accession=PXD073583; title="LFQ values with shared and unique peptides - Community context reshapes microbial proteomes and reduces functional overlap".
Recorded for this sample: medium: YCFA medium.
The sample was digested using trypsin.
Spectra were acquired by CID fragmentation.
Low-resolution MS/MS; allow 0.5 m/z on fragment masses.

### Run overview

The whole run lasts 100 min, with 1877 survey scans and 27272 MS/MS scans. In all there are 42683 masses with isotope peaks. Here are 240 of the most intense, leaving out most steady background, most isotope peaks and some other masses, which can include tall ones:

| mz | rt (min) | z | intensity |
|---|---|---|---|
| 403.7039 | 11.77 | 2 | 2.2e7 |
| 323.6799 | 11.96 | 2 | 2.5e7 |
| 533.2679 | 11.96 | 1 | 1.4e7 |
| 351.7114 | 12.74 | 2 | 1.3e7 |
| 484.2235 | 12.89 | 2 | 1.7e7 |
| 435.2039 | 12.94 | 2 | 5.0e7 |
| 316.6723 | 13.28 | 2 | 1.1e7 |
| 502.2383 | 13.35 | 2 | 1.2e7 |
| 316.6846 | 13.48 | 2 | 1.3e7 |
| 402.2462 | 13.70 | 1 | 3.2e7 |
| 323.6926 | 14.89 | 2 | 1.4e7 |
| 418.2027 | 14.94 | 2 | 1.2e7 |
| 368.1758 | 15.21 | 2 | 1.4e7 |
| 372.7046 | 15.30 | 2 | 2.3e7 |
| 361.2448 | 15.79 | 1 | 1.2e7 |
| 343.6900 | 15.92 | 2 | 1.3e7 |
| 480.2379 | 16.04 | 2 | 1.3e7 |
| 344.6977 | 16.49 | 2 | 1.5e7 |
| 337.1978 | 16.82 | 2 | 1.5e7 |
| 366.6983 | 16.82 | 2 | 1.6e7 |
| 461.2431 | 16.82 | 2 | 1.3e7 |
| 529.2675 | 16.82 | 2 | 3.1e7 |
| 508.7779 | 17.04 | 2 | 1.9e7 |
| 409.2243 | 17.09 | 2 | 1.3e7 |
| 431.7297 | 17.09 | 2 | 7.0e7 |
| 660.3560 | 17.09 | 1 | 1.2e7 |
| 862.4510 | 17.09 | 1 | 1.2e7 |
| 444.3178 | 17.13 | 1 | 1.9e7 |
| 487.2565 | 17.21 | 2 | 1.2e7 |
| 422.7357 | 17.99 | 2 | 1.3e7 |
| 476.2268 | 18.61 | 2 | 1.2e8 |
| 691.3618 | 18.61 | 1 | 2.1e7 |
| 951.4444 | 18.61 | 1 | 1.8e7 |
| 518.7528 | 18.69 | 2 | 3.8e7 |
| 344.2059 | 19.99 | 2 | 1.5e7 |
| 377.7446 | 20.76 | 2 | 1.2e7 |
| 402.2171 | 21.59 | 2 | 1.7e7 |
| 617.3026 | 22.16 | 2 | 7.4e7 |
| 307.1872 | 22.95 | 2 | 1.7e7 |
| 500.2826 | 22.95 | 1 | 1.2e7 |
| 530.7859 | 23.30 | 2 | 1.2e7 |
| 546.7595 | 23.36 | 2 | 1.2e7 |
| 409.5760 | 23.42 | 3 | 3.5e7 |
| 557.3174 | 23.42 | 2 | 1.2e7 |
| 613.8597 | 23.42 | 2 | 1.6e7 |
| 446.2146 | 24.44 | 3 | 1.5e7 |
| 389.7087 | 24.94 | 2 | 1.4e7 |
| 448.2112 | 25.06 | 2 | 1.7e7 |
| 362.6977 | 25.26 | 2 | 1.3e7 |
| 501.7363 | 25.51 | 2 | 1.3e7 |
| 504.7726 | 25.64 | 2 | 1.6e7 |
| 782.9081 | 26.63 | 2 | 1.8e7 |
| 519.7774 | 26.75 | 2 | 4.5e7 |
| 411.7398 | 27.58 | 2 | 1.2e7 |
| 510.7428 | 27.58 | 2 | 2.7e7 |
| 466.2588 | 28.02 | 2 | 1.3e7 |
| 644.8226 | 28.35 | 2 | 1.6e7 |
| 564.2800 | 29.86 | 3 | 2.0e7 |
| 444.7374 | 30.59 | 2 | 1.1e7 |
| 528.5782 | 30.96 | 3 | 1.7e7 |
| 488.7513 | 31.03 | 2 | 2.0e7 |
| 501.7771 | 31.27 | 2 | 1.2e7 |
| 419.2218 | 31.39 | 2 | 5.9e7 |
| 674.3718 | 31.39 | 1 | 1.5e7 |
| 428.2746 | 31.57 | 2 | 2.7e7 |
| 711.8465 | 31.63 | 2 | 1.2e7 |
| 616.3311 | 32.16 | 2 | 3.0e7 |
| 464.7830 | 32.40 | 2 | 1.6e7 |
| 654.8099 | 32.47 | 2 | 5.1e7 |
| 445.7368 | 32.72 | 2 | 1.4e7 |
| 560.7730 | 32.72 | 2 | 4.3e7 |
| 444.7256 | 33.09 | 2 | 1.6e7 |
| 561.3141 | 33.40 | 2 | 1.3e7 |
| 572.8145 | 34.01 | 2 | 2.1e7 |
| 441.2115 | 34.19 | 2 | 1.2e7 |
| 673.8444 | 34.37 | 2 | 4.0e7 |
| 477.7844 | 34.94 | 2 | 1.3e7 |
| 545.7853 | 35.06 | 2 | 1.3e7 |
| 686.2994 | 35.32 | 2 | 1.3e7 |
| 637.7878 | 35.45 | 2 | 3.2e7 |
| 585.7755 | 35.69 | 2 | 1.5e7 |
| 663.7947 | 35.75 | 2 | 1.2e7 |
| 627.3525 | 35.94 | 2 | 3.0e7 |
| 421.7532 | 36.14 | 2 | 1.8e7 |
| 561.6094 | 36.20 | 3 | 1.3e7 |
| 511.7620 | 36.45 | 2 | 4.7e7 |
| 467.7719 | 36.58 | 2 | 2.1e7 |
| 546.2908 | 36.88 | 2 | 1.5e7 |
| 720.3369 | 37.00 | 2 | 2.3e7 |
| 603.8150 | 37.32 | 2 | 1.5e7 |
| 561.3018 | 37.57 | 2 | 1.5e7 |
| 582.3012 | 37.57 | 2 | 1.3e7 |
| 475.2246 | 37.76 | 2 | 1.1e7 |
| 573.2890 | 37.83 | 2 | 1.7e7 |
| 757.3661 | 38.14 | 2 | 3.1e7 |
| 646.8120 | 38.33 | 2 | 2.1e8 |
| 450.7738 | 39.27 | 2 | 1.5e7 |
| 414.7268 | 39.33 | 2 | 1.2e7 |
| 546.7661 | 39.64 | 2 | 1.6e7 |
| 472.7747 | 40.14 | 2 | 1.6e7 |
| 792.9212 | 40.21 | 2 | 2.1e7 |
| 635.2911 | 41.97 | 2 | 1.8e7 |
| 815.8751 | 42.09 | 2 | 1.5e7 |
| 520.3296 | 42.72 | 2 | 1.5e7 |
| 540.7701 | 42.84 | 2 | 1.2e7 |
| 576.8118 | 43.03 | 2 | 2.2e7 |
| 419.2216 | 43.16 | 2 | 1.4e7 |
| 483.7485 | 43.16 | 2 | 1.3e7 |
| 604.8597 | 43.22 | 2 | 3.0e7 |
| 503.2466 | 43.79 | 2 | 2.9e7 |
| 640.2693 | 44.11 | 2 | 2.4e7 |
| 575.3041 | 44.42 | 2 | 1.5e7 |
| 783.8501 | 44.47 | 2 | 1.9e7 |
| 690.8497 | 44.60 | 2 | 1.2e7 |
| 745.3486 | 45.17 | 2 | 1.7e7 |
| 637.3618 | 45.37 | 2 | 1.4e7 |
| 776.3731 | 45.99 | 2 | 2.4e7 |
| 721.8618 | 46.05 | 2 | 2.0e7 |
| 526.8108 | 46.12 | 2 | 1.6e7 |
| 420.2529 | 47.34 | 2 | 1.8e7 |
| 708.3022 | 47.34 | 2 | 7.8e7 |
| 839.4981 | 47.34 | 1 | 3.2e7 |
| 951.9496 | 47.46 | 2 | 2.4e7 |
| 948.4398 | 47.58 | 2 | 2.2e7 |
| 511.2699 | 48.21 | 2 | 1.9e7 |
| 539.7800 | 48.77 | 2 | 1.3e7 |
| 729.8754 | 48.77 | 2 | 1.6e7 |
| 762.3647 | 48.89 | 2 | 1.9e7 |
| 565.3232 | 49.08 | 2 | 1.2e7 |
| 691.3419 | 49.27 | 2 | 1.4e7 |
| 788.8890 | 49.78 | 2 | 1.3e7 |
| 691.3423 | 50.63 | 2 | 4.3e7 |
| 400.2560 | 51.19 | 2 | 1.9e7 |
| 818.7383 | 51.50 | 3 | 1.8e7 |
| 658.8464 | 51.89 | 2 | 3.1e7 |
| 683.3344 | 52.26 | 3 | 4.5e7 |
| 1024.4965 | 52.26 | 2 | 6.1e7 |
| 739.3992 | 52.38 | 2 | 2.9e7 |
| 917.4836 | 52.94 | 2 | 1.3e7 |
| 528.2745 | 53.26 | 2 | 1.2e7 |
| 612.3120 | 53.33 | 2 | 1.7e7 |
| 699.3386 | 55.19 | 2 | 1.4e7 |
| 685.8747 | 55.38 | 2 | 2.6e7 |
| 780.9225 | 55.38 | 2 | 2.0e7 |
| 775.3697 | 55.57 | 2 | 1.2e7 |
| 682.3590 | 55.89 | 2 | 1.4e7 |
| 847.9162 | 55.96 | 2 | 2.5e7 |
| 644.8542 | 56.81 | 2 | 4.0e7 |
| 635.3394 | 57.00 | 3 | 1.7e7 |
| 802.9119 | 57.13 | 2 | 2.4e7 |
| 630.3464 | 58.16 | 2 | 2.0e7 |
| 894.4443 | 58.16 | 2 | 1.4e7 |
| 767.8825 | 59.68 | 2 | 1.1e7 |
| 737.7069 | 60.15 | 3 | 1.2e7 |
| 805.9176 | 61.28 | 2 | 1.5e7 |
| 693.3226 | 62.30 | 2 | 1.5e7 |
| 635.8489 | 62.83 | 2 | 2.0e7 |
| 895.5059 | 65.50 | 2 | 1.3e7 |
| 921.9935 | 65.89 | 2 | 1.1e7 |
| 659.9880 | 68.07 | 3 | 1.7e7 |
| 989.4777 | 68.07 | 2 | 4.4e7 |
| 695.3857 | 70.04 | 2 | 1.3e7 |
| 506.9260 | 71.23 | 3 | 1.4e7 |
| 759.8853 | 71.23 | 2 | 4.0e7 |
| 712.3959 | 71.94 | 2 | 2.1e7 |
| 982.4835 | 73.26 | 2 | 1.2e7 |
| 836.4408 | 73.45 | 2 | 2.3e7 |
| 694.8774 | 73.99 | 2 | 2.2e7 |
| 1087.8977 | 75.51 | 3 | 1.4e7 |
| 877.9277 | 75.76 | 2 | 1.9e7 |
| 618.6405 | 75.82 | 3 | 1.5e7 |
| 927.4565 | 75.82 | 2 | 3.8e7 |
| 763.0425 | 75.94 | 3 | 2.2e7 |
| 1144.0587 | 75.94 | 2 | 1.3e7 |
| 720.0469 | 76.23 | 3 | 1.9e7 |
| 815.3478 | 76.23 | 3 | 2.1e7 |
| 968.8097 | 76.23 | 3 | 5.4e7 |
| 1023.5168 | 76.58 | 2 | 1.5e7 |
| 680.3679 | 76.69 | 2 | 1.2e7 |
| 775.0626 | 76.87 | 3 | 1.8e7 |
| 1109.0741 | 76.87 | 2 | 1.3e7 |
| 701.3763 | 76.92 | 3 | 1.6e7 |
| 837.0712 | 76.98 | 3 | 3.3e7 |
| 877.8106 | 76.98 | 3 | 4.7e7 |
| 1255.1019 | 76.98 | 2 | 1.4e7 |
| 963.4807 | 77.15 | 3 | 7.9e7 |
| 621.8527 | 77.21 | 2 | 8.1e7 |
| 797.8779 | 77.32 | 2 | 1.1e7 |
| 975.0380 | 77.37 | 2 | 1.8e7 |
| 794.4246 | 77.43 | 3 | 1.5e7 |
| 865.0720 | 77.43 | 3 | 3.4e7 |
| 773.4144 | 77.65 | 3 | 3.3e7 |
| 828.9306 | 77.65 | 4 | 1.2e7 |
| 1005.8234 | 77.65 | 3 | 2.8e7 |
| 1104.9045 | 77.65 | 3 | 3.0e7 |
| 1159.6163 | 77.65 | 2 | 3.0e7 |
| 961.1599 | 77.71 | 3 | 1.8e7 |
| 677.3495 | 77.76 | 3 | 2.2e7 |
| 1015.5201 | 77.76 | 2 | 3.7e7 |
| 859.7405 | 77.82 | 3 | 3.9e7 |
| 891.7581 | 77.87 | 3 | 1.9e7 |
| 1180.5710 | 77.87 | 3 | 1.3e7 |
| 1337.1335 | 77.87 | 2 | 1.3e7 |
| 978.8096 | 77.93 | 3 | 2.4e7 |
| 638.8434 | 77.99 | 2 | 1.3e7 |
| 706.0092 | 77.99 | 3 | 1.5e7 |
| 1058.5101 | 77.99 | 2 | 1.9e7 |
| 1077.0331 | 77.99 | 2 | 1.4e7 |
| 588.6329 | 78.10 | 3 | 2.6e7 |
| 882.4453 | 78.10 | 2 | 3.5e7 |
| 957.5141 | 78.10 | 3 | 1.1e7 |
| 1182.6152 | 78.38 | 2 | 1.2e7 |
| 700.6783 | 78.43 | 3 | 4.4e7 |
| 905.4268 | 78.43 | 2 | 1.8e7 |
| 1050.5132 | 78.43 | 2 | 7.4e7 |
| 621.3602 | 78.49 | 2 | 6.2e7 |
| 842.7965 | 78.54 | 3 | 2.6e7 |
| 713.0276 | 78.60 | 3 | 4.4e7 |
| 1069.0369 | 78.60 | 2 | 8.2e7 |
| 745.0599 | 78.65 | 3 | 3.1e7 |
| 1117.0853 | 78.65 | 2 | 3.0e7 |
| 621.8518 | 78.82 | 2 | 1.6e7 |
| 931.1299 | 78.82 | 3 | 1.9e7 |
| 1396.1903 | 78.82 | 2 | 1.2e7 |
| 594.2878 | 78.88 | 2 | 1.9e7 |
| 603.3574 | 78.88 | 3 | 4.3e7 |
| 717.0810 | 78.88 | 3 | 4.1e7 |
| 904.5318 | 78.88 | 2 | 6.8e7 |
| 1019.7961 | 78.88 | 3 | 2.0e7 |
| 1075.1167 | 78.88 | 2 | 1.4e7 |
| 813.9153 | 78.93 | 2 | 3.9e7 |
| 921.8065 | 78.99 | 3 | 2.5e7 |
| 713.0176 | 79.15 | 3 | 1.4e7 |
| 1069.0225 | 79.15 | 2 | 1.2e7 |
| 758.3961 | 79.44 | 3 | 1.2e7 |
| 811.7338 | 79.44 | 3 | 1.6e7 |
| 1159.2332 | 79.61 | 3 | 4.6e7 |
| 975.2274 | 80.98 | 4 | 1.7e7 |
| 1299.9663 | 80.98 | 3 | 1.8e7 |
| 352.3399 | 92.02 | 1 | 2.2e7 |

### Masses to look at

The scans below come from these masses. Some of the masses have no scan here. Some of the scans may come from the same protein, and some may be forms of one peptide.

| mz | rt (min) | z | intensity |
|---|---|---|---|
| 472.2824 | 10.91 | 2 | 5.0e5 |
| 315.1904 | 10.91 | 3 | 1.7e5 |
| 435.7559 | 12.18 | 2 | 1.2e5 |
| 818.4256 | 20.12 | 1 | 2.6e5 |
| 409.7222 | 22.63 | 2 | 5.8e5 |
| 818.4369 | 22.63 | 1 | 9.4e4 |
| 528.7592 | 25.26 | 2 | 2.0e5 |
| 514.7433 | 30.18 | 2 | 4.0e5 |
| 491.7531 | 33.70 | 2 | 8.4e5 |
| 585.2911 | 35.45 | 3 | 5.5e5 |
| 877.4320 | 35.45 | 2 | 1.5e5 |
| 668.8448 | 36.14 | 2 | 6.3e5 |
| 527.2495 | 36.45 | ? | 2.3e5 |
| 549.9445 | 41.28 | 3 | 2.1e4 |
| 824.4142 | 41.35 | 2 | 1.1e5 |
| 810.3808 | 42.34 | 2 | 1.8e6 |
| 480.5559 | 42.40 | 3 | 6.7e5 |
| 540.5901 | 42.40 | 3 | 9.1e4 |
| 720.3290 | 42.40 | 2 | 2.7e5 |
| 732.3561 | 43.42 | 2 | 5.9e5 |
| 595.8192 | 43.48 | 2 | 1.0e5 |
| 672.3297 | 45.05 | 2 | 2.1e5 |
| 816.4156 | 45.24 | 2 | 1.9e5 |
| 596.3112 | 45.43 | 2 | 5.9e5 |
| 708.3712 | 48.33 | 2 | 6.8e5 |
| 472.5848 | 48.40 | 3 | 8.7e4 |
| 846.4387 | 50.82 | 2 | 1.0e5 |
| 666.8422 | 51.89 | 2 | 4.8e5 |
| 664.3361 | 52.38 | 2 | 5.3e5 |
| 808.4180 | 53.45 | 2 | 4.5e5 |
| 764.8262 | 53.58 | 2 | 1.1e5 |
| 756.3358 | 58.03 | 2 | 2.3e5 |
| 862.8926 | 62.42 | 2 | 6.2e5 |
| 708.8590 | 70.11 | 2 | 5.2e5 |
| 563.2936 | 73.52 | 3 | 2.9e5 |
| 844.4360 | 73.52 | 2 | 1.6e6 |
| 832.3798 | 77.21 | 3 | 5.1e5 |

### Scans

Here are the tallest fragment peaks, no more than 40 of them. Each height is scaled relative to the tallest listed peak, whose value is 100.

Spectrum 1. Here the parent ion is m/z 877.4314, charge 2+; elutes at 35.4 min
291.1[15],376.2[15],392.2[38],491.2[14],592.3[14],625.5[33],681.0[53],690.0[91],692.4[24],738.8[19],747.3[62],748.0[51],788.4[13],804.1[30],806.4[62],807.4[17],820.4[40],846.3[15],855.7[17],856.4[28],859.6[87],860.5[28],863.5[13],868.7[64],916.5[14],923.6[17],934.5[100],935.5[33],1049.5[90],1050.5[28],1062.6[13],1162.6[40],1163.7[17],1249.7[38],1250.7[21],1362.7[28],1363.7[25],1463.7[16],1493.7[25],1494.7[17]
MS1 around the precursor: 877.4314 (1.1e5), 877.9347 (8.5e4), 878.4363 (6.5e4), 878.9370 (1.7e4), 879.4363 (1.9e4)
Peak identities:
291.1  y3
376.2  b3
392.2  y4
491.2  y5
592.3  b5
625.5  y12 2+
681.0  y13-H2O 2+
690.0  y13 2+
692.4  y7
747.3  y14 2+
788.4  y8-H2O
804.1  y15 2+
806.4  y8
807.4  y8 isotope
820.4  b7
868.7  precursor-H2O 2+
916.5  y9-H2O
934.5  y9
935.5  y9 isotope
1049.5  y10
1050.5  y10 isotope
1062.6  b9
1162.6  y11
1163.7  y11 isotope
1249.7  y12
1250.7  y12 isotope
1362.7  b12
1363.7  b12 isotope
1463.7  b13
1493.7  y14
1494.7  y14 isotope
Best candidate: FIDESLDKNSNVTSGK, probability 99%

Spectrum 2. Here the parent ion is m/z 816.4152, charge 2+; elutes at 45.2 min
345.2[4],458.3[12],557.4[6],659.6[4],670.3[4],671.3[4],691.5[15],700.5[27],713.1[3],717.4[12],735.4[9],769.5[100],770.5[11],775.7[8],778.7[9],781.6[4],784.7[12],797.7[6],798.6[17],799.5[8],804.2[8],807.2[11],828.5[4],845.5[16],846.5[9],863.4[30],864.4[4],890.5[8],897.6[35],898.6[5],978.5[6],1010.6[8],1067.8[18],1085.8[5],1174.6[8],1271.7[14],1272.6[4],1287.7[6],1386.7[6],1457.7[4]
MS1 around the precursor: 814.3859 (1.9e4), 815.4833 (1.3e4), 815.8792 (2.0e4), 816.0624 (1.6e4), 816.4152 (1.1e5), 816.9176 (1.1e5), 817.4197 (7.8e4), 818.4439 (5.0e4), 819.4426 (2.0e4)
Peak identities:
345.2  y3
458.3  y4
557.4  y5
691.5  y13-H2O 2+
700.5  y13 2+
717.4  b7-H2O
735.4  b7
769.5  y7
770.5  y7 isotope
845.5  b8-H2O
846.5  b8-H2O isotope
863.4  b8
864.4  b8 isotope
897.6  y8
898.6  y8 isotope
1010.6  y9
1067.8  y10
1174.6  b11
1271.7  y12
1272.6  y12 isotope
1287.7  b12
1386.7  b13
1457.7  b14
Best candidate: TMQGM(ox)GLQPDVIVAR, probability 98%

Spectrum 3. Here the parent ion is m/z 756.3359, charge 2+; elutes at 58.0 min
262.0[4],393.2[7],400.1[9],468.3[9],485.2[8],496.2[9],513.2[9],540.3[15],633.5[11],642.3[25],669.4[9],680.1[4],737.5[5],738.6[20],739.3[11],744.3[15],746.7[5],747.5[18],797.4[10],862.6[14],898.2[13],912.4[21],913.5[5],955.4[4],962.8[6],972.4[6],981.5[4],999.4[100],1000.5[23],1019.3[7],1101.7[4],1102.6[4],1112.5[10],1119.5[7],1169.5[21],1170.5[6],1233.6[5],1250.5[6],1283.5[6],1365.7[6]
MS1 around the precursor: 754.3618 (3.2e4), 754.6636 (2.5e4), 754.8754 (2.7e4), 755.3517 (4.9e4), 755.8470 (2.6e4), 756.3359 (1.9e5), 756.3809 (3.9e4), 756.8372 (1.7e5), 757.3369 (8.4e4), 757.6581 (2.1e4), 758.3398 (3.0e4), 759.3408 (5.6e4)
Peak identities:
262.0  y2
393.2  y3
400.1  b4
485.2  a5
496.2  b5-NH3
513.2  b5
540.3  y4
633.5  y11-H2O 2+
642.3  y11 2+
669.4  y5
747.5  precursor-H2O 2+
797.4  y6
912.4  y7
913.5  y7 isotope
955.4  b9-NH3
972.4  b9
981.5  y8-H2O
999.4  y8
1000.5  y8 isotope
1102.6  b10-NH3
1112.5  y9
1119.5  b10
1169.5  y10
1170.5  y10 isotope
1233.6  b11-NH3
1250.5  b11
1283.5  y11
1365.7  b12
Best candidate: DLNGLSDQEFMDK, probability 99%

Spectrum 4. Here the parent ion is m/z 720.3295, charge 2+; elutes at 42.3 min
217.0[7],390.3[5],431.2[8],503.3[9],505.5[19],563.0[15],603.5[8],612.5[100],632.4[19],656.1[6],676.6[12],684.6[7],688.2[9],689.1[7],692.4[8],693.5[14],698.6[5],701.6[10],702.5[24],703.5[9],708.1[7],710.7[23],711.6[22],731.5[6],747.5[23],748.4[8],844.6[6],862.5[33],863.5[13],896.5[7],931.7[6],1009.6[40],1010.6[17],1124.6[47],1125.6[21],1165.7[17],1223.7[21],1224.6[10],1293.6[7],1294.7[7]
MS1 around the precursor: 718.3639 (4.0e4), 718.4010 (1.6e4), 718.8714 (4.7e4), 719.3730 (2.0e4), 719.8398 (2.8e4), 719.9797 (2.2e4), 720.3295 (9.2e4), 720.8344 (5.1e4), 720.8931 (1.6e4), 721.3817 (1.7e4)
Peak identities:
217.0  b2
390.3  y3
431.2  b4
503.3  y4
505.5  y8 2+
563.0  y9 2+
603.5  y10-H2O 2+
612.5  y10 2+
632.4  y5
693.5  b6
747.5  y6
748.4  y6 isotope
844.6  y7-H2O
862.5  y7
863.5  y7 isotope
1009.6  y8
1010.6  y8 isotope
1124.6  y9
1125.6  y9 isotope
1223.7  y10
1224.6  y10 isotope
1293.6  b11
1294.7  b11 isotope
Best candidate: SEVDFDDELKDK, probability 99%

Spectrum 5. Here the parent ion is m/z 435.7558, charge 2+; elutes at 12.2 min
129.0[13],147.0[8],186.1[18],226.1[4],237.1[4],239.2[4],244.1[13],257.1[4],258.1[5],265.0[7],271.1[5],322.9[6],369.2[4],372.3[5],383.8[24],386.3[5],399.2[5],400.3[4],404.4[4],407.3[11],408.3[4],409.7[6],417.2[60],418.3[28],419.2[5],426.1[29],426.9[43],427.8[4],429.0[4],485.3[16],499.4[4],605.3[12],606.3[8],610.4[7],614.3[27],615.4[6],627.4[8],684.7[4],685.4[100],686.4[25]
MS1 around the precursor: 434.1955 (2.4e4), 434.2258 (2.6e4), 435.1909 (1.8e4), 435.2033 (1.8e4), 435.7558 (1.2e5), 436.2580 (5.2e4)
Peak identities:
129.0  y1-H2O
147.0  y1
186.1  b2
226.1  y2-H2O
239.2  b3-H2O
244.1  y2
257.1  b3
369.2  b4-NH3
372.3  y3
386.3  b4
407.3  y7 2+
426.9  precursor-H2O 2+
485.3  y4
499.4  b5
610.4  b6-NH3
614.3  y5
615.4  y5 isotope
627.4  b6
685.4  y6
686.4  y6 isotope
Best candidate: GKAELQPK, probability 99%

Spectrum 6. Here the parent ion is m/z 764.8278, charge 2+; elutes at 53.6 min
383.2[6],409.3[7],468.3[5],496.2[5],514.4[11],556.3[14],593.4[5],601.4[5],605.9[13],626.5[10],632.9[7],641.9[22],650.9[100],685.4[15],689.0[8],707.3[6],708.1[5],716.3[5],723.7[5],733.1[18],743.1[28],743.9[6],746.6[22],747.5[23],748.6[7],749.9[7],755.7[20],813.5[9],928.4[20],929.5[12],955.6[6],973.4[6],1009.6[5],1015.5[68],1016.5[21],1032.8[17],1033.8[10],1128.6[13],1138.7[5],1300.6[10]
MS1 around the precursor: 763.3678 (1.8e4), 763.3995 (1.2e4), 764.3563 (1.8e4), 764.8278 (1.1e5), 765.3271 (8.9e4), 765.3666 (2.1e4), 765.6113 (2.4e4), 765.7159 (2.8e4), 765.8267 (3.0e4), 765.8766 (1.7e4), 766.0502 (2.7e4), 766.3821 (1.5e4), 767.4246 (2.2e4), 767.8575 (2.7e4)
Peak identities:
383.2  b4-H2O
409.3  y3
496.2  b5-H2O
514.4  b5
556.3  y4
593.4  y10 2+
601.4  b6
641.9  y11-H2O 2+
650.9  y11 2+
685.4  y5
707.3  y12 2+
716.3  b7
755.7  precursor-H2O 2+
813.5  y6
928.4  y7
929.5  y7 isotope
955.6  b9-H2O
973.4  b9
1015.5  y8
1016.5  y8 isotope
1128.6  y9
1300.6  y11
Best candidate: DLN(deam)GLSDQEFM(ox)DK, probability 95%

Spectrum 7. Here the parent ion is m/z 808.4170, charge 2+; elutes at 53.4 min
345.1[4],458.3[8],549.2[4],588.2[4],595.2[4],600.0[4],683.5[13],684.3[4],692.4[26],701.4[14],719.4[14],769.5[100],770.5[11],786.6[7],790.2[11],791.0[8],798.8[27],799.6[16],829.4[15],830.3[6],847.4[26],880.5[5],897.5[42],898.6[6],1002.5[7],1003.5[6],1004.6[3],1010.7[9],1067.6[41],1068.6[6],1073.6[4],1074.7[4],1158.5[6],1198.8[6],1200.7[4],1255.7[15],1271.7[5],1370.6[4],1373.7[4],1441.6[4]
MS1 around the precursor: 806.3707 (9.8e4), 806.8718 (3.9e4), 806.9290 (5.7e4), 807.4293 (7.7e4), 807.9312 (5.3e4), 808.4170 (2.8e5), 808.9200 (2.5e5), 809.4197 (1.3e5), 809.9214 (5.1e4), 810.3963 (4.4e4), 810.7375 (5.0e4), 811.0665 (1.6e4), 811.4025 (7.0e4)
Compared with scan 2, this peptide measures about 16.00 Da lighter. Recurring here: that scan's y3, y4, y7, y8, y9 and y10. Shifted by that mass: scan 2's b7 to 719.4, b8 to 847.4, b11 to 1158.5, b12 to 1271.7, b13 to 1370.6.
Peak identities:
345.1  y3
458.3  y4
549.2  b5
588.2  b6-H2O
600.0  y11 2+
683.5  y13-H2O 2+
692.4  y13 2+
701.4  b7-H2O
719.4  b7
769.5  y7
770.5  y7 isotope
799.6  precursor-H2O 2+
829.4  b8-H2O
847.4  b8
880.5  y8-NH3
897.5  y8
898.6  y8 isotope
1010.7  y9
1067.6  y10
1068.6  y10 isotope
1158.5  b11
1198.8  y11
1255.7  y12
1271.7  b12
1370.6  b13
Best candidate: TMQGMGLQPDVIVAR, probability 99%

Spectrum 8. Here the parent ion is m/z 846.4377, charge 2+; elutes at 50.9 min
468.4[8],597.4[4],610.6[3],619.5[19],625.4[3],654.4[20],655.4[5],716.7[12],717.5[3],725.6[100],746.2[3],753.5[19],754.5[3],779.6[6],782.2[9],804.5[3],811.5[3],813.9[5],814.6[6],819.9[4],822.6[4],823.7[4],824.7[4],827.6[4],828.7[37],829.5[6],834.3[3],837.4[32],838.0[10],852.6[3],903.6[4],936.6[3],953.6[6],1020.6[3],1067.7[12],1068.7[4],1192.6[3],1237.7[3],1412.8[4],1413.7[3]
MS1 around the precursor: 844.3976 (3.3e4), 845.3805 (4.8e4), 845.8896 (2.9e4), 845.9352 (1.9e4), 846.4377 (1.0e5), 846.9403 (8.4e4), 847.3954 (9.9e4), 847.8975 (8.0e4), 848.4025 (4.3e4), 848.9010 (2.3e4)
Peak identities:
468.4  y4
619.5  y12 2+
625.4  b6
654.4  y6
655.4  y6 isotope
716.7  y14-H2O 2+
725.6  y14 2+
753.5  y7
754.5  y7 isotope
782.2  y15 2+
822.6  b8-H2O
837.4  precursor-H2O 2+
852.6  y8
936.6  y9-NH3
953.6  y9
1020.6  b10-H2O
1067.7  y10
1068.7  y10 isotope
1237.7  y12
Best candidate: ELPDGLNTVVGEHGVR, probability 99%

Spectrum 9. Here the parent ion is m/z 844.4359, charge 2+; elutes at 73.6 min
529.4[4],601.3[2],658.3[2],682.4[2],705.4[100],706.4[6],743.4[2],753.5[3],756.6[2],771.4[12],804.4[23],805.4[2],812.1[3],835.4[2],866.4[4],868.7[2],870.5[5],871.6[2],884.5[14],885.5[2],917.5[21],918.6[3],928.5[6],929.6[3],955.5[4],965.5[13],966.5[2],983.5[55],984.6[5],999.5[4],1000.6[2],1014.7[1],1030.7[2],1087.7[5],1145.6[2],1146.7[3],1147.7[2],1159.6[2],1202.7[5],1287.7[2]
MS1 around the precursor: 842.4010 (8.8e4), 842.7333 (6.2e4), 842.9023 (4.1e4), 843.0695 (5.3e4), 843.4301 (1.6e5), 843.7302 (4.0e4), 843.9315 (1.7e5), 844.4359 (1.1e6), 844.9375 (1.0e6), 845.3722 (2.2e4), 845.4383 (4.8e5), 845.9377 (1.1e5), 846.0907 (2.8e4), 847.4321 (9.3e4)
Peak identities:
601.3  b6
705.4  y7
706.4  y7 isotope
753.5  b8-H2O
771.4  b8
804.4  y8
805.4  y8 isotope
866.4  b9-H2O
884.5  b9
885.5  b9 isotope
917.5  y9
918.6  y9 isotope
955.5  a10
965.5  b10-H2O
966.5  b10-H2O isotope
983.5  b10
984.6  b10 isotope
1087.7  y11
1202.7  y12
Best candidate: ALSDVDGILVPGGFGDR, probability 90%

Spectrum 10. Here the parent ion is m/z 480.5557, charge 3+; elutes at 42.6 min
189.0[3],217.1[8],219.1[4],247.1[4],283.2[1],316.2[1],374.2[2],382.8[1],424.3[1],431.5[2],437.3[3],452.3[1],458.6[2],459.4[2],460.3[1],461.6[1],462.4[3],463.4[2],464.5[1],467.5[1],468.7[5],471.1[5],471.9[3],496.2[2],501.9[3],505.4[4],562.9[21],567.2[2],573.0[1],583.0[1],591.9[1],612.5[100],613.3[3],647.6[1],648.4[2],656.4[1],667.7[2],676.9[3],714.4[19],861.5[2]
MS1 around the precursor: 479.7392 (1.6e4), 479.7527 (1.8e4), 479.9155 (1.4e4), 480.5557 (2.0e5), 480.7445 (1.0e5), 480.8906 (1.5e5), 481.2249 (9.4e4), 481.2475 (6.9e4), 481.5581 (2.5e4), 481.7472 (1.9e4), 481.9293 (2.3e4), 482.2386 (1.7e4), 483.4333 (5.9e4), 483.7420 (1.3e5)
The same neutral mass as scan 4, at another charge and at about the same time. The peaks in common include that scan's b2, y8 2+, y9 2+ and y10 2+.
Peak identities:
189.0  a2
217.1  b2
496.2  y8-H2O 2+
505.4  y8 2+
562.9  y9 2+
612.5  y10 2+
676.9  y11 2+
Best candidate: SEVDFDDELKDK, probability 99%

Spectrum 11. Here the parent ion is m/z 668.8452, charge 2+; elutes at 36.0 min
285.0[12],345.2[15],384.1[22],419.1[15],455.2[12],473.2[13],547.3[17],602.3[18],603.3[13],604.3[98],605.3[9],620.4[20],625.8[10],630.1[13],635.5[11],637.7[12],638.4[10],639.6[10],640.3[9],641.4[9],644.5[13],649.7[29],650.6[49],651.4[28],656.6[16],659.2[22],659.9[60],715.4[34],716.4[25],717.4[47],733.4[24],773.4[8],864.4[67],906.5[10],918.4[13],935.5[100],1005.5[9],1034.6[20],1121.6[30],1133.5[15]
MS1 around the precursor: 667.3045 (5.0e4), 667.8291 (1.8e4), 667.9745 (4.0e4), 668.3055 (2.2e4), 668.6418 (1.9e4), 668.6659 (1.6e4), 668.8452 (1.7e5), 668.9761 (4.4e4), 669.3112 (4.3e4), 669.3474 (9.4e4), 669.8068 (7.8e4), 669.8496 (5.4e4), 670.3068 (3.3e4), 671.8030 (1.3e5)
Peak identities:
285.0  b3-H2O
384.1  b4-H2O
419.1  y5
455.2  b5-H2O
473.2  b5
547.3  y6
602.3  b6-H2O
604.3  y7
605.3  y7 isotope
620.4  b6
659.9  precursor-H2O 2+
715.4  b7-H2O
717.4  y8
733.4  b7
773.4  b8-NH3
864.4  y9
918.4  b9
935.5  y10
1005.5  b10
1034.6  y11
1121.6  y12
1133.5  b12
Best candidate: NTSVAFIGQSGAGK, probability 99%

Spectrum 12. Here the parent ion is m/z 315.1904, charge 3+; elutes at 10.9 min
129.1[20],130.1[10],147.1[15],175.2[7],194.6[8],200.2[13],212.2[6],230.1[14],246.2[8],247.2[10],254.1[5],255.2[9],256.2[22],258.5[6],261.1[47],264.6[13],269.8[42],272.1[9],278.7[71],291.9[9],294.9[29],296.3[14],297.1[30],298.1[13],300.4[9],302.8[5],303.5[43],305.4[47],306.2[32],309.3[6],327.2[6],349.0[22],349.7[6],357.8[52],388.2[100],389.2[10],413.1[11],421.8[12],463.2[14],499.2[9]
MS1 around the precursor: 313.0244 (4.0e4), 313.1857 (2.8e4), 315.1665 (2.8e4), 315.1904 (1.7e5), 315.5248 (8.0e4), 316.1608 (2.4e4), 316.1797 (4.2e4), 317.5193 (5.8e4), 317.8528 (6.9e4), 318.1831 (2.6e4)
Peak identities:
129.1  y1-H2O
147.1  y1
194.6  y4 2+
212.2  b2-H2O
230.1  b2
246.2  y2
258.5  y5 2+
269.8  b5-H2O 2+
278.7  b5 2+
305.4  b6-H2O 2+
327.2  b3
349.7  b7 2+
357.8  y7 2+
388.2  y4
389.2  y4 isotope
421.8  y8 2+
Best candidate: TKPTQAAVK, probability 99%

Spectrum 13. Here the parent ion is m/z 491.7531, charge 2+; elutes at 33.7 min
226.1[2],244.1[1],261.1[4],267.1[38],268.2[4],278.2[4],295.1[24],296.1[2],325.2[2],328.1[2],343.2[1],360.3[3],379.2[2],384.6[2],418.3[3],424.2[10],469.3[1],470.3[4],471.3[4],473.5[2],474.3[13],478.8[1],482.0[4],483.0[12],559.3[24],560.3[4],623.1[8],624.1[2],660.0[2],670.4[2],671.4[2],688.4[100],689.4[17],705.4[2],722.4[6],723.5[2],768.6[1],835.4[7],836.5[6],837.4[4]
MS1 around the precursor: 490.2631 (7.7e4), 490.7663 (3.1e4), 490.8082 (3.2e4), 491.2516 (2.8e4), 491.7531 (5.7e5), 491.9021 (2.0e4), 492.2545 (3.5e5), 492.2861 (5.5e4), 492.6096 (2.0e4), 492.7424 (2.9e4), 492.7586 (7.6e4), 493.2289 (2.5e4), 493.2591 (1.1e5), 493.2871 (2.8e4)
Peak identities:
261.1  y2
267.1  a2
295.1  b2
360.3  y3
418.3  y7 2+
424.2  b3
470.3  y4-H2O
471.3  y4-NH3
483.0  precursor-H2O 2+
559.3  y5
560.3  y5 isotope
688.4  y6
689.4  y6 isotope
722.4  b6
723.5  b6 isotope
835.4  y7
Best candidate: FFEAQVNK, probability 99%

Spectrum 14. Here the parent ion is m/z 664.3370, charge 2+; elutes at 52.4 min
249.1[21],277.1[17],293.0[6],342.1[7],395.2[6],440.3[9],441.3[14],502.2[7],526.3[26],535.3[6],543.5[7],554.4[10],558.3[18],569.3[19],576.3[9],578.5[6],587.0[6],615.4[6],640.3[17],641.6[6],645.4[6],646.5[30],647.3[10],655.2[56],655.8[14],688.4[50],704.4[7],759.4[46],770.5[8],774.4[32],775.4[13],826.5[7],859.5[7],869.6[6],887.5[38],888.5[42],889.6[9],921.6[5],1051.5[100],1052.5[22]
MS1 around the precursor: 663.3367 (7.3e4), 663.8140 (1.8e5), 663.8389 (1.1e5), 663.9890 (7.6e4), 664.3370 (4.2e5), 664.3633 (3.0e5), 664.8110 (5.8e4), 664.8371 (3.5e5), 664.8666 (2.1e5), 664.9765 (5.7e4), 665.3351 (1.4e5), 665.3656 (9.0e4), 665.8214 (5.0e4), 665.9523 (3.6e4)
Peak identities:
249.1  a2
277.1  b2
440.3  b3
526.3  y9 2+
569.3  b4
640.3  b5
655.2  precursor-H2O 2+
688.4  y6
759.4  y7
888.5  y8
889.6  y8 isotope
921.6  b8
1051.5  y9
Best candidate: YLYEAPLAMEK, probability 90%

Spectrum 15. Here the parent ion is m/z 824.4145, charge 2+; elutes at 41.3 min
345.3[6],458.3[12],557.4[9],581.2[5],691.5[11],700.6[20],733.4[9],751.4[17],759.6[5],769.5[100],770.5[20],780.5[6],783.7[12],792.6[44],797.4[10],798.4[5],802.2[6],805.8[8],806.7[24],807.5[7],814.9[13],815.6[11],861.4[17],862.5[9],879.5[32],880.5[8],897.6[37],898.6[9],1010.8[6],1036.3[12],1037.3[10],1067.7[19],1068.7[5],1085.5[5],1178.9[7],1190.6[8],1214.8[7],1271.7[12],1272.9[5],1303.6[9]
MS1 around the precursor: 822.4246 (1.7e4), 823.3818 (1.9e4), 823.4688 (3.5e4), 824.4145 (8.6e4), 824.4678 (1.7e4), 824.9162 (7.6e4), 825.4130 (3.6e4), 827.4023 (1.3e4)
Against scan 2, the neutral mass is about 16.00 Da heavier. The peaks in common include scan 2's y4, y5, y7, y8, y9, y10, y12 and y13 2+. Moved by the same mass: scan 2's b7 to 751.4, b8 to 879.5, b11 to 1190.6, b12 to 1303.6.
Peak identities:
345.3  y3
458.3  y4
557.4  y5
581.2  b5
691.5  y13-H2O 2+
700.6  y13 2+
733.4  b7-H2O
751.4  b7
769.5  y7
770.5  y7 isotope
815.6  precursor-H2O 2+
861.4  b8-H2O
862.5  b8-H2O isotope
879.5  b8
897.6  y8
898.6  y8 isotope
1010.8  y9
1067.7  y10
1068.7  y10 isotope
1190.6  b11
1214.8  y11
1271.7  y12
1272.9  y12 isotope
1303.6  b12
Best candidate: TM(ox)QGM(ox)GLQPDVIVAR, probability 99%

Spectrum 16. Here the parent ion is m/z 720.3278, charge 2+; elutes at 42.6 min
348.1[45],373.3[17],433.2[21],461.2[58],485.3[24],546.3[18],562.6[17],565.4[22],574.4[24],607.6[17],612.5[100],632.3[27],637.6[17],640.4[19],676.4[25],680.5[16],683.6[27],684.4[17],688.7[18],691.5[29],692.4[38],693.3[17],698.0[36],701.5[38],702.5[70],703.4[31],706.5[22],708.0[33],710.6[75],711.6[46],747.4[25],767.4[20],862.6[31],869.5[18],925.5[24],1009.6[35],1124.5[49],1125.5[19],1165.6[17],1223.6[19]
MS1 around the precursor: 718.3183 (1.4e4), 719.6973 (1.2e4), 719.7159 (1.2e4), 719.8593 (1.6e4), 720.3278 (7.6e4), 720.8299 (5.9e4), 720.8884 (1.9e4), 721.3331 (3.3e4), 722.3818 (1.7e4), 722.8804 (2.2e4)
The same precursor as scan 4 and at about the same time. Recurring here: scan 4's b6, y5, y6, y7, y8, y9, y10 and y10 2+.
Peak identities:
373.3  y3-NH3
485.3  y4-H2O
612.5  y10 2+
632.3  y5
693.3  b6
747.4  y6
862.6  y7
1009.6  y8
1124.5  y9
1125.5  y9 isotope
1223.6  y10
Best candidate: SEVDFDDELKDK, probability 99%

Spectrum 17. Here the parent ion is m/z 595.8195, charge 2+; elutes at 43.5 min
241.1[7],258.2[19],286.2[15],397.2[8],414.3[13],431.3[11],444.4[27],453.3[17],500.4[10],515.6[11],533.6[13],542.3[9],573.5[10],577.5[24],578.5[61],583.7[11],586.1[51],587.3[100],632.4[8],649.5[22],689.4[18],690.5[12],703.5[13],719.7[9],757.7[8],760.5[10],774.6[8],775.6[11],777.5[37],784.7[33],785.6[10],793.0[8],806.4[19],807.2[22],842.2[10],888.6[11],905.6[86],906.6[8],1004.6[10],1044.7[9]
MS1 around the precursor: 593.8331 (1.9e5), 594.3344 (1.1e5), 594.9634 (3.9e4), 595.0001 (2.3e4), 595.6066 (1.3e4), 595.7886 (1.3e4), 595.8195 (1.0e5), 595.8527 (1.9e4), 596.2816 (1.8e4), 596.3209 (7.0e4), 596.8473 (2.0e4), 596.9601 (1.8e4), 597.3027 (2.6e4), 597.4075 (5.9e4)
Peak identities:
258.2  a2
286.2  b2
397.2  b3-NH3
414.3  b3
431.3  y4
453.3  y8 2+
542.3  b4
578.5  y5
587.3  precursor-H2O 2+
632.4  y6-NH3
649.5  y6
760.5  b6 or y7-NH3
777.5  y7
888.6  y8-NH3
905.6  y8
906.6  y8 isotope
1004.6  y9
1044.7  b9
Best candidate: WVQQAFNGIK, probability 99%

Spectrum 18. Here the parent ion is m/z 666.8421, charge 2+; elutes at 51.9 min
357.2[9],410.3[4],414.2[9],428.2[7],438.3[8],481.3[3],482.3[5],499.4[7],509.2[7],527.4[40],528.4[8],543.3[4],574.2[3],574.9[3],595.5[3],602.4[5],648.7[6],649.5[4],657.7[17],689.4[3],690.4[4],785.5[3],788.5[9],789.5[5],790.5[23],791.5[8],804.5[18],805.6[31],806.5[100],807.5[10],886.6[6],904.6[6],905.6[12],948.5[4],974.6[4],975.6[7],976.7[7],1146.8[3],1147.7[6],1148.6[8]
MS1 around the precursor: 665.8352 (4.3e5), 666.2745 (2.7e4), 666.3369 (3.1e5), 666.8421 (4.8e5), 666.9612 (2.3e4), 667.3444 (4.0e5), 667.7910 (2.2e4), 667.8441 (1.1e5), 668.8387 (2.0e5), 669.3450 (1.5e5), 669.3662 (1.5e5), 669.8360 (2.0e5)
Peak identities: none
Best candidate: unidentified

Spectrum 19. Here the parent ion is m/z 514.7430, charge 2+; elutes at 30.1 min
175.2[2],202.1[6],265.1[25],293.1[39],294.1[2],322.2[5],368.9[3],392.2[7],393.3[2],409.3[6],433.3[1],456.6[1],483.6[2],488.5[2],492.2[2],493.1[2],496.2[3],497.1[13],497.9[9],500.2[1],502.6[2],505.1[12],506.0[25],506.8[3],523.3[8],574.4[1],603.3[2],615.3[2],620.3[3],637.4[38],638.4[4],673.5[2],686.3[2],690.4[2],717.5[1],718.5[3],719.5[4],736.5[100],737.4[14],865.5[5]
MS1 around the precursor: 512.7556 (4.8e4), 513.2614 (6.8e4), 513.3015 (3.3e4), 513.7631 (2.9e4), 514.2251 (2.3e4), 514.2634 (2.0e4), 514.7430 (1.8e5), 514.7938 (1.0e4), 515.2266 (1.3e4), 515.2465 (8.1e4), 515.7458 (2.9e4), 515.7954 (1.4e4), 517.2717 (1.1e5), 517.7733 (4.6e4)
Peak identities:
175.2  y1
265.1  a2
293.1  b2
322.2  y2
368.9  y6 2+
409.3  y3
506.0  precursor-H2O 2+
523.3  y4
603.3  b5-NH3
637.4  y5
638.4  y5 isotope
690.4  b6-NH3
718.5  y6-H2O
719.5  y6-NH3
736.5  y6
737.4  y6 isotope
865.5  y7
Best candidate: YEVNNSFR, probability 99%

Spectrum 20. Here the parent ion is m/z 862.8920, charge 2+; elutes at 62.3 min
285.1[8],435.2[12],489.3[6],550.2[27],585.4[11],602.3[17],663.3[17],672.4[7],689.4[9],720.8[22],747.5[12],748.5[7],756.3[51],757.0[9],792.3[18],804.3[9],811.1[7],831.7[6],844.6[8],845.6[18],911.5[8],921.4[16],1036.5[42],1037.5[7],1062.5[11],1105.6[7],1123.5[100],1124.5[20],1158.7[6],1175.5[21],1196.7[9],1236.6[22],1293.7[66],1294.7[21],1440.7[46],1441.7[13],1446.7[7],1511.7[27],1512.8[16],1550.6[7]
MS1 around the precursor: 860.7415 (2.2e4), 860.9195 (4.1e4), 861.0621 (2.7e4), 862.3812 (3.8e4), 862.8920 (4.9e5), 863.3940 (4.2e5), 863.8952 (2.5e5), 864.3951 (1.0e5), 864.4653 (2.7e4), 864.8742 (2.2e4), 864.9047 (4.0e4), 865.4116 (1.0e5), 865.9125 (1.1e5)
Peak identities:
285.1  b3
435.2  y3
489.3  b5
550.2  y4
585.4  b6-NH3
602.3  b6
663.3  y5
672.4  b7-NH3
689.4  b7
720.8  y12 2+
747.5  y13-H2O 2+
756.3  y13 2+
792.3  y6
804.3  b8
921.4  y7
1036.5  y8
1037.5  y8 isotope
1062.5  b10
1105.6  y9-H2O
1123.5  y9
1124.5  y9 isotope
1158.7  b11-NH3
1175.5  b11
1236.6  y10
1293.7  y11
1294.7  y11 isotope
1440.7  y12
1441.7  y12 isotope
1511.7  y13
1512.8  y13 isotope
1550.6  b14
Best candidate: NVAFGLSDEEIDMER, probability 99%

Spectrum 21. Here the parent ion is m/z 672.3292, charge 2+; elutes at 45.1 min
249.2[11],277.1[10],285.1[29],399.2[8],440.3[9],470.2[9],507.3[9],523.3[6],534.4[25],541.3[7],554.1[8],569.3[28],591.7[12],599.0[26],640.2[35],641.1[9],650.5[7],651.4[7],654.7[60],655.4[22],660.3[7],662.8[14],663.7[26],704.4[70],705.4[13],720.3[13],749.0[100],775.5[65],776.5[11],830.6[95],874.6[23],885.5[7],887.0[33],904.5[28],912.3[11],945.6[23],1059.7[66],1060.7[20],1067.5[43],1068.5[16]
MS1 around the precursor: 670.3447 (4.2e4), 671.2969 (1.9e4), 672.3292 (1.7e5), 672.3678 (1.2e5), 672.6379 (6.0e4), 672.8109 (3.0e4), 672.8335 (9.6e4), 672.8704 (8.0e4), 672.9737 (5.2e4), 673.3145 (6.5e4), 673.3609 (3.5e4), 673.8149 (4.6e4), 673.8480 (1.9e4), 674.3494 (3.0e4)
Relative to scan 14, this peptide measures about 15.98 Da heavier. The peaks in common include that scan's b2, b3, b4 and b5. Moved by the same mass, divided by the ion's charge: scan 14's y6 to 704.4, y7 to 775.5, y8 to 904.5, y9 to 1067.5, y9 2+ to 534.4.
Peak identities:
249.2  a2
277.1  b2
440.3  b3
534.4  y9 2+
541.3  a4
569.3  b4
640.2  b5
641.1  b5 isotope
663.7  precursor-H2O 2+
704.4  y6
705.4  y6 isotope
775.5  y7
776.5  y7 isotope
904.5  y8
1067.5  y9
Best candidate: YLYEAPLAM(ox)EK, probability 99%

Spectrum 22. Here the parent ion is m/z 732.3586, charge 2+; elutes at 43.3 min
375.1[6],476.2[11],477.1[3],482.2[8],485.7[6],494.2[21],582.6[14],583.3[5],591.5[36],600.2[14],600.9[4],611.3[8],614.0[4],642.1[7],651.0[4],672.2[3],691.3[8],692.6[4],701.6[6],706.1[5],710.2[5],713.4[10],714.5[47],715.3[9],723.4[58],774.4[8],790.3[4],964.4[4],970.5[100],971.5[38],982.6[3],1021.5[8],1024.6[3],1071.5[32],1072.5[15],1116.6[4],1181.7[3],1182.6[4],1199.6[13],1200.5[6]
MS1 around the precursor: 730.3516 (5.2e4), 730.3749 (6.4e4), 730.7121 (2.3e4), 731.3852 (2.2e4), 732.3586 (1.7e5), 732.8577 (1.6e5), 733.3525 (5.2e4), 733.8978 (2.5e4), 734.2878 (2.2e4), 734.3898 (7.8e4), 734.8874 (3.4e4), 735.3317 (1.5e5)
Peak identities:
375.1  b3-H2O
476.2  b4-H2O
482.2  y4
485.7  y8 2+
494.2  b4
591.5  y10-H2O 2+ or b5
600.2  y10 2+
611.3  y5
651.0  y11 2+
672.2  b6-H2O
723.4  precursor-H2O 2+
774.4  y6
964.4  b8-H2O
970.5  y8
971.5  y8 isotope
982.6  b8
1071.5  y9
1072.5  y9 isotope
1181.7  y10-H2O
1182.6  y10-NH3
1199.6  y10
1200.5  y10 isotope
Best candidate: YTQTPVYEFTSK, probability 99%

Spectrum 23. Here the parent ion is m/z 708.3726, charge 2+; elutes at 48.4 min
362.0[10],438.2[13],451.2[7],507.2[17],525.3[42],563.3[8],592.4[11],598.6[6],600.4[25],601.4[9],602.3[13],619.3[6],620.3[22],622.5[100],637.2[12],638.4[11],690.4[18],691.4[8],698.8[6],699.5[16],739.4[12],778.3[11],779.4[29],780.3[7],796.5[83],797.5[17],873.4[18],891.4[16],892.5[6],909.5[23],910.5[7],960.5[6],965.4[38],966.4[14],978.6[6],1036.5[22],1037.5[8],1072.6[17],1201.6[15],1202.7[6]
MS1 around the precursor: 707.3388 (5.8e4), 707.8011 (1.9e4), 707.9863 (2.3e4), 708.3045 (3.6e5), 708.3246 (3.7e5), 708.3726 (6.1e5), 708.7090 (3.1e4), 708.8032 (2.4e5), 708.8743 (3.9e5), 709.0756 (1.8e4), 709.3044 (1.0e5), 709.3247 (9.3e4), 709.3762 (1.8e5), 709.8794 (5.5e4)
Peak identities:
438.2  y3
507.2  b4
525.3  y4
592.4  a5 or y10-H2O 2+
602.3  b5-H2O
620.3  b5
638.4  y5
699.5  precursor-H2O 2+
739.4  y6
778.3  b7
779.4  y7-NH3
780.3  y7-NH3 isotope
796.5  y7
797.5  y7 isotope
873.4  b8-H2O
891.4  b8
909.5  y8
910.5  y8 isotope
960.5  b9-H2O
978.6  b9
1072.6  y9
1201.6  y10
1202.7  y10 isotope
Best candidate: ITEYLGTISYQK, probability 99%

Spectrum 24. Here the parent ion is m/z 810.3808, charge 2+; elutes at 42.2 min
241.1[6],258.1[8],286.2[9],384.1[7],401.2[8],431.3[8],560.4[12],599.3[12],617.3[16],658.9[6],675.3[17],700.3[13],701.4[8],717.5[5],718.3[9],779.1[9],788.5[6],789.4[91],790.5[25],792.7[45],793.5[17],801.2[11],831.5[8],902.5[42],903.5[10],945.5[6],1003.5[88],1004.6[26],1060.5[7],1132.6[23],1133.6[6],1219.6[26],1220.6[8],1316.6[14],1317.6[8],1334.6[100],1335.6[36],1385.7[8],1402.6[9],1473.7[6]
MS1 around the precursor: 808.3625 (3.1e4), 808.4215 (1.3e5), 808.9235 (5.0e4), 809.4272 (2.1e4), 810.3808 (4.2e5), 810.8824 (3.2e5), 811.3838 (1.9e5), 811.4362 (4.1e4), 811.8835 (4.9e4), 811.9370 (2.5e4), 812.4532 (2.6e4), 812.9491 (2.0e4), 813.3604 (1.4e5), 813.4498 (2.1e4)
Peak identities:
258.1  a2
286.2  b2
384.1  b3-NH3
401.2  b3
431.3  y4
560.4  y5
599.3  b5-H2O
617.3  b5
658.9  y12-H2O 2+
675.3  y6
700.3  b6-H2O
717.5  y13 2+
718.3  b6
789.4  y7
790.5  y7 isotope
801.2  precursor-H2O 2+
831.5  b7
902.5  y8
903.5  y8 isotope
945.5  b8
1003.5  y9
1004.6  y9 isotope
1060.5  b9
1132.6  y10
1133.6  y10 isotope
1219.6  y11
1220.6  y11 isotope
1316.6  y12-H2O
1334.6  y12
1335.6  y12 isotope
1385.7  b12-NH3
1402.6  b12
1473.7  b13
Best candidate: WVDSETINDENVAK, probability 99%

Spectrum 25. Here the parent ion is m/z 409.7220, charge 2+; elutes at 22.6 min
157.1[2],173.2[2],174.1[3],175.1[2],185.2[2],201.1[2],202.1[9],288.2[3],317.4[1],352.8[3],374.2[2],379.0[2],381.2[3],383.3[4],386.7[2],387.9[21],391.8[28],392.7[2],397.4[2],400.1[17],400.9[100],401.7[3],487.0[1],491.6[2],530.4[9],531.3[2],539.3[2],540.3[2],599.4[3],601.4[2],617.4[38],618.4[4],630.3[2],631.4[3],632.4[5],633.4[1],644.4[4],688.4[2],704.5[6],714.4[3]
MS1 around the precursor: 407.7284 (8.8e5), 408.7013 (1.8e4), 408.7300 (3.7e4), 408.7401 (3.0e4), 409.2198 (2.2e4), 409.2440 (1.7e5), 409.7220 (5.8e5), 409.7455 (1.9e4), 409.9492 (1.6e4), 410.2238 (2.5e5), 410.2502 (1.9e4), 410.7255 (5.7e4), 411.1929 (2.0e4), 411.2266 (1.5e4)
Peak identities:
157.1  y1-H2O
174.1  a2
175.1  y1
202.1  b2
288.2  y2
352.8  y6 2+
383.3  y3-H2O
400.1  b4-H2O
400.9  precursor-H2O 2+
530.4  y4
599.4  y5-H2O
617.4  y5
618.4  y5 isotope
644.4  b6
704.5  y6
Best candidate: NSSELLR, probability 95%

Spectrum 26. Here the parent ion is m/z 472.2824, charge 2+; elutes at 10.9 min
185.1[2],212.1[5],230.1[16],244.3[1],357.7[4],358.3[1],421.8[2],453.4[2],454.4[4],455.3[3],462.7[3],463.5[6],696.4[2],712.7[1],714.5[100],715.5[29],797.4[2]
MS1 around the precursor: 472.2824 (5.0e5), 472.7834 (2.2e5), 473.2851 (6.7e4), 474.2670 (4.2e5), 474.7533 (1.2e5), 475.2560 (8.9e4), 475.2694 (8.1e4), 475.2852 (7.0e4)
Peak identities:
212.1  b2-H2O
230.1  b2
357.7  y7 2+
463.5  precursor-H2O 2+
696.4  y7-H2O
714.5  y7
715.5  y7 isotope
797.4  b8
Best candidate: TKPTQAAVK, probability 90%

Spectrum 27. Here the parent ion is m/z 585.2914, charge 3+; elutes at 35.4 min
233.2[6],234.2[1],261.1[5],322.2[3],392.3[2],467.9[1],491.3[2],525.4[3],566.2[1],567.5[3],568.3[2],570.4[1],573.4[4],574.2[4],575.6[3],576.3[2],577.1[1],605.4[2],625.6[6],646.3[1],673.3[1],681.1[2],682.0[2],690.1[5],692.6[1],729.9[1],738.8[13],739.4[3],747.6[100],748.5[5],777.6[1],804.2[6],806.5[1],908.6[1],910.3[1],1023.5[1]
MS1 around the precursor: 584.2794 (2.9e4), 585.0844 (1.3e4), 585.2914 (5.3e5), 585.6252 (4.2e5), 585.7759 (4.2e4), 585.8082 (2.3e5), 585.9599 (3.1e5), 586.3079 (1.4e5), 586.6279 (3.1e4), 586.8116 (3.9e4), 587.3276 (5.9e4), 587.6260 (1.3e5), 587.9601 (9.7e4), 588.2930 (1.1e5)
The same neutral mass as scan 1, at another charge and at about the same time. The peaks in common include that scan's y4, y8, y12 2+, y13 2+, y14 2+ and y15 2+.
Peak identities:
233.2  a2
261.1  b2
392.3  y4
525.4  y10 2+
575.6  b10 2+
625.6  y12 2+
682.0  b12 2+
690.1  y13 2+
738.8  y14-H2O 2+ or y14-NH3 2+
747.6  y14 2+
804.2  y15 2+
806.5  y8
Best candidate: FIDESLDKNSNVTSGK, probability 99%

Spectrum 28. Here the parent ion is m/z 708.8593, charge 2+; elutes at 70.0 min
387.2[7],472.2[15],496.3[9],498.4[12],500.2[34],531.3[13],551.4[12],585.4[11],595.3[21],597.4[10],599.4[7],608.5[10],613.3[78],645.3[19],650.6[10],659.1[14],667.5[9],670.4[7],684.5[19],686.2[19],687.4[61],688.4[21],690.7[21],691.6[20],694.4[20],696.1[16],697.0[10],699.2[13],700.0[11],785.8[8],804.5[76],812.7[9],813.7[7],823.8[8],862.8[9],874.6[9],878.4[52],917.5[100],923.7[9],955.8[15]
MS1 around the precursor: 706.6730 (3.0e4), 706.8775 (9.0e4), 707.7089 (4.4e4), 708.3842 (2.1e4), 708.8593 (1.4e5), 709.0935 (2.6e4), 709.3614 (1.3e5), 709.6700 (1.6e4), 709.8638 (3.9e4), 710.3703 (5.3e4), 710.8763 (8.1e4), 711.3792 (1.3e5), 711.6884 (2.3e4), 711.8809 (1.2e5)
Peak identities:
387.2  b4
472.2  a5
500.2  b5
551.4  y5
585.4  a6
595.3  b6-H2O
613.3  b6
684.5  a7
694.4  b7-H2O
804.5  y8
917.5  y9
Best candidate: DVDGILVPGGFGDR, probability 45% or DVDGIIVPGGFGDR, probability 45%
The sequence fits with Ile and with Leu.

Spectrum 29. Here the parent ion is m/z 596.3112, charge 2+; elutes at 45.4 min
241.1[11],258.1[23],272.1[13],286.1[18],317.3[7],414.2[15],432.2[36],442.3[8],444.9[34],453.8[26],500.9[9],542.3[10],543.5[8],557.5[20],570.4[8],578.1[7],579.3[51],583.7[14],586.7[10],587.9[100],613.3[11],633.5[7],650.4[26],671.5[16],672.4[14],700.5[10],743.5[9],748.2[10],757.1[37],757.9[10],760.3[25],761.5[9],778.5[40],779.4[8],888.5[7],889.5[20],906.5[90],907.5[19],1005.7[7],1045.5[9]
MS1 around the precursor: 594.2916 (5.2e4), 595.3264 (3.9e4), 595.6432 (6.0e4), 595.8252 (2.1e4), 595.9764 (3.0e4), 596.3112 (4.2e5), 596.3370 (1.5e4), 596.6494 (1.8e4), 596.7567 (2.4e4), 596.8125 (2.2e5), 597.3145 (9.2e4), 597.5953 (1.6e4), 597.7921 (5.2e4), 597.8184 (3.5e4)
Compared with scan 17, this peptide measures about 0.98 Da heavier. Recurring here: that scan's b2, b3, b4 and y8 2+.
Peak identities:
258.1  a2
286.1  b2
317.3  y3
414.2  b3
432.2  y4
453.8  y8 2+
542.3  b4
579.3  y5
613.3  b5
633.5  y6-NH3
650.4  y6
760.3  b6
761.5  b6 isotope
778.5  y7
779.4  y7 isotope
888.5  y8-H2O
889.5  y8-NH3
906.5  y8
907.5  y8 isotope
1005.7  y9
1045.5  b9
Best candidate: WVQQAFN(deam)GIK, probability 98%

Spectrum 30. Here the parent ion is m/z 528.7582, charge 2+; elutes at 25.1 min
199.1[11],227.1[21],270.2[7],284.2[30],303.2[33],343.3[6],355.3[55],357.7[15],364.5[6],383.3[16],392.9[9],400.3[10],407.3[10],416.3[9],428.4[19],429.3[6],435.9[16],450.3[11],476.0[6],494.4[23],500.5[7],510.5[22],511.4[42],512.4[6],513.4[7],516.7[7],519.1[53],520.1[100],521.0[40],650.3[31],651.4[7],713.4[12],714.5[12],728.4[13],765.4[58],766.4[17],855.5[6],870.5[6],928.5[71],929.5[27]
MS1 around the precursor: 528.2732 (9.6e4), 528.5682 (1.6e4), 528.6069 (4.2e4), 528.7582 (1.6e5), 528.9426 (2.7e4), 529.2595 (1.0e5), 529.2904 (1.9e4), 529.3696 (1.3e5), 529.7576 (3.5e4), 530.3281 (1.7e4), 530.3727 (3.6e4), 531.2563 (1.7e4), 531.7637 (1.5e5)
Peak identities:
303.2  y3
383.3  y7 2+
407.3  b3
450.3  y4
520.1  precursor-H2O 2+
650.3  y6
651.4  y6 isotope
765.4  y7
766.4  y7 isotope
928.5  y8
929.5  y8 isotope
Best candidate: KYDEAFAGR, probability 99%

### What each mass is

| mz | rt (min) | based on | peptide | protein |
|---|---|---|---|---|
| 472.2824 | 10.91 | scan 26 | TKPTQAAVK | pyrG |
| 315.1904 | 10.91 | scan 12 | TKPTQAAVK | pyrG |
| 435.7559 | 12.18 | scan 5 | GKAELQPK | ABC-type multidrug transport system, ATPase and permease component (A0A1M6A7J6) |
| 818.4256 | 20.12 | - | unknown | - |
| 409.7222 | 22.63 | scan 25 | NSSELLR | ABC-type multidrug transport system, ATPase and permease component (A0A1M6A7J6) |
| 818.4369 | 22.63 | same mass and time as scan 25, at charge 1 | NSSELLR | ABC-type multidrug transport system, ATPase and permease component (A0A1M6A7J6) |
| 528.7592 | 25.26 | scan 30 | KYDEAFAGR | ABC-type multidrug transport system, ATPase and permease component (A0A1M6A7J6) |
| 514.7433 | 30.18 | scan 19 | YEVNNSFR | pyrG |
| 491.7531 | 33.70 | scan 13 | FFEAQVNK | ABC-type multidrug transport system, ATPase and permease component (A0A1M6A7J6) |
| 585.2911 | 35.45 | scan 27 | FIDESLDKNSNVTSGK | pyrG |
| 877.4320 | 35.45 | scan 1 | FIDESLDKNSNVTSGK | pyrG |
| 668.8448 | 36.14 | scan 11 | NTSVAFIGQSGAGK | ABC-type multidrug transport system, ATPase and permease component (A0A1M6A7J6) |
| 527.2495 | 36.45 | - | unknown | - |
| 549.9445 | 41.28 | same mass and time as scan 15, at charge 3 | TM(ox)QGM(ox)GLQPDVIVAR | pyrG |
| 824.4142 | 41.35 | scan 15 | TM(ox)QGM(ox)GLQPDVIVAR | pyrG |
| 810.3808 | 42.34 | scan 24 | WVDSETINDENVAK | pyrG |
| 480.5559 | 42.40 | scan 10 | SEVDFDDELKDK | pyrG |
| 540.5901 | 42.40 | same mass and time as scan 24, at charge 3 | WVDSETINDENVAK | pyrG |
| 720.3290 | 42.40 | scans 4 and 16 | SEVDFDDELKDK | pyrG |
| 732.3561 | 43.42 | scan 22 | YTQTPVYEFTSK | Uncharacterized conserved protein, DUF1015 family (A0A1M5SUT2) |
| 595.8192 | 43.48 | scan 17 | WVQQAFNGIK | ABC-type multidrug transport system, ATPase and permease component (A0A1M6A7J6) |
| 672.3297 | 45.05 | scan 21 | YLYEAPLAM(ox)EK | pyrG |
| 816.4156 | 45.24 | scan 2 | TMQGM(ox)GLQPDVIVAR | pyrG |
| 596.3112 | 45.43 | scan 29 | WVQQAFN(deam)GIK | ABC-type multidrug transport system, ATPase and permease component (A0A1M6A7J6) |
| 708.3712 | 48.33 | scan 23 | ITEYLGTISYQK | ABC-type multidrug transport system, ATPase and permease component (A0A1M6A7J6) |
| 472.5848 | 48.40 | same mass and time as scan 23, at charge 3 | ITEYLGTISYQK | ABC-type multidrug transport system, ATPase and permease component (A0A1M6A7J6) |
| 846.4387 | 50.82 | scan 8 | ELPDGLNTVVGEHGVR | ABC-type multidrug transport system, ATPase and permease component (A0A1M6A7J6) |
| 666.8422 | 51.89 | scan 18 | unknown | - |
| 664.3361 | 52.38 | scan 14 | YLYEAPLAMEK | pyrG |
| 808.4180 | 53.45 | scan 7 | TMQGMGLQPDVIVAR | pyrG |
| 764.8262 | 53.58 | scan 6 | DLN(deam)GLSDQEFM(ox)DK | Uncharacterized conserved protein, DUF1015 family (A0A1M5SUT2) |
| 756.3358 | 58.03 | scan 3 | DLNGLSDQEFMDK | Uncharacterized conserved protein, DUF1015 family (A0A1M5SUT2) |
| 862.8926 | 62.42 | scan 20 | NVAFGLSDEEIDMER | ABC-type multidrug transport system, ATPase and permease component (A0A1M6A7J6) |
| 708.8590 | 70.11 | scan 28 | DVDGILVPGGFGDR (I or L uncertain) | pyrG |
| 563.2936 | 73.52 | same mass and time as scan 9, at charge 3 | ALSDVDGILVPGGFGDR | pyrG |
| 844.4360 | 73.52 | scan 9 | ALSDVDGILVPGGFGDR | pyrG |
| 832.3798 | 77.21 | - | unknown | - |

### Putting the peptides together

- Scans 1, 2, 4, 7, 9, 10, 12, 14, 15, 16, 19, 21, 24, 26, 27 and 28: 9 peptides of CTP synthase (pyrG, A0A1M5YP18, Butyrivibrio fibrisolvens). These scans cover residues 79-94, 190-225, 245-255, 329-359 and 464-471 of its 537 residues.
- Scans 3, 6 and 22: 2 peptides of Uncharacterized conserved protein, DUF1015 family (SAMN02745229_00407, A0A1M5SUT2, Butyrivibrio fibrisolvens). These scans cover residues 166-177 and 262-274 of its 412 residues.
- Scans 5, 8, 11, 13, 17, 20, 23, 25, 29 and 30: 9 peptides of ABC-type multidrug transport system, ATPase and permease component (SAMN02745229_02906, A0A1M6A7J6, Butyrivibrio fibrisolvens). These scans cover residues 131-137, 209-226, 240-248, 312-323, 387-400, 453-467, 483-498 and 572-579 of its 589 residues.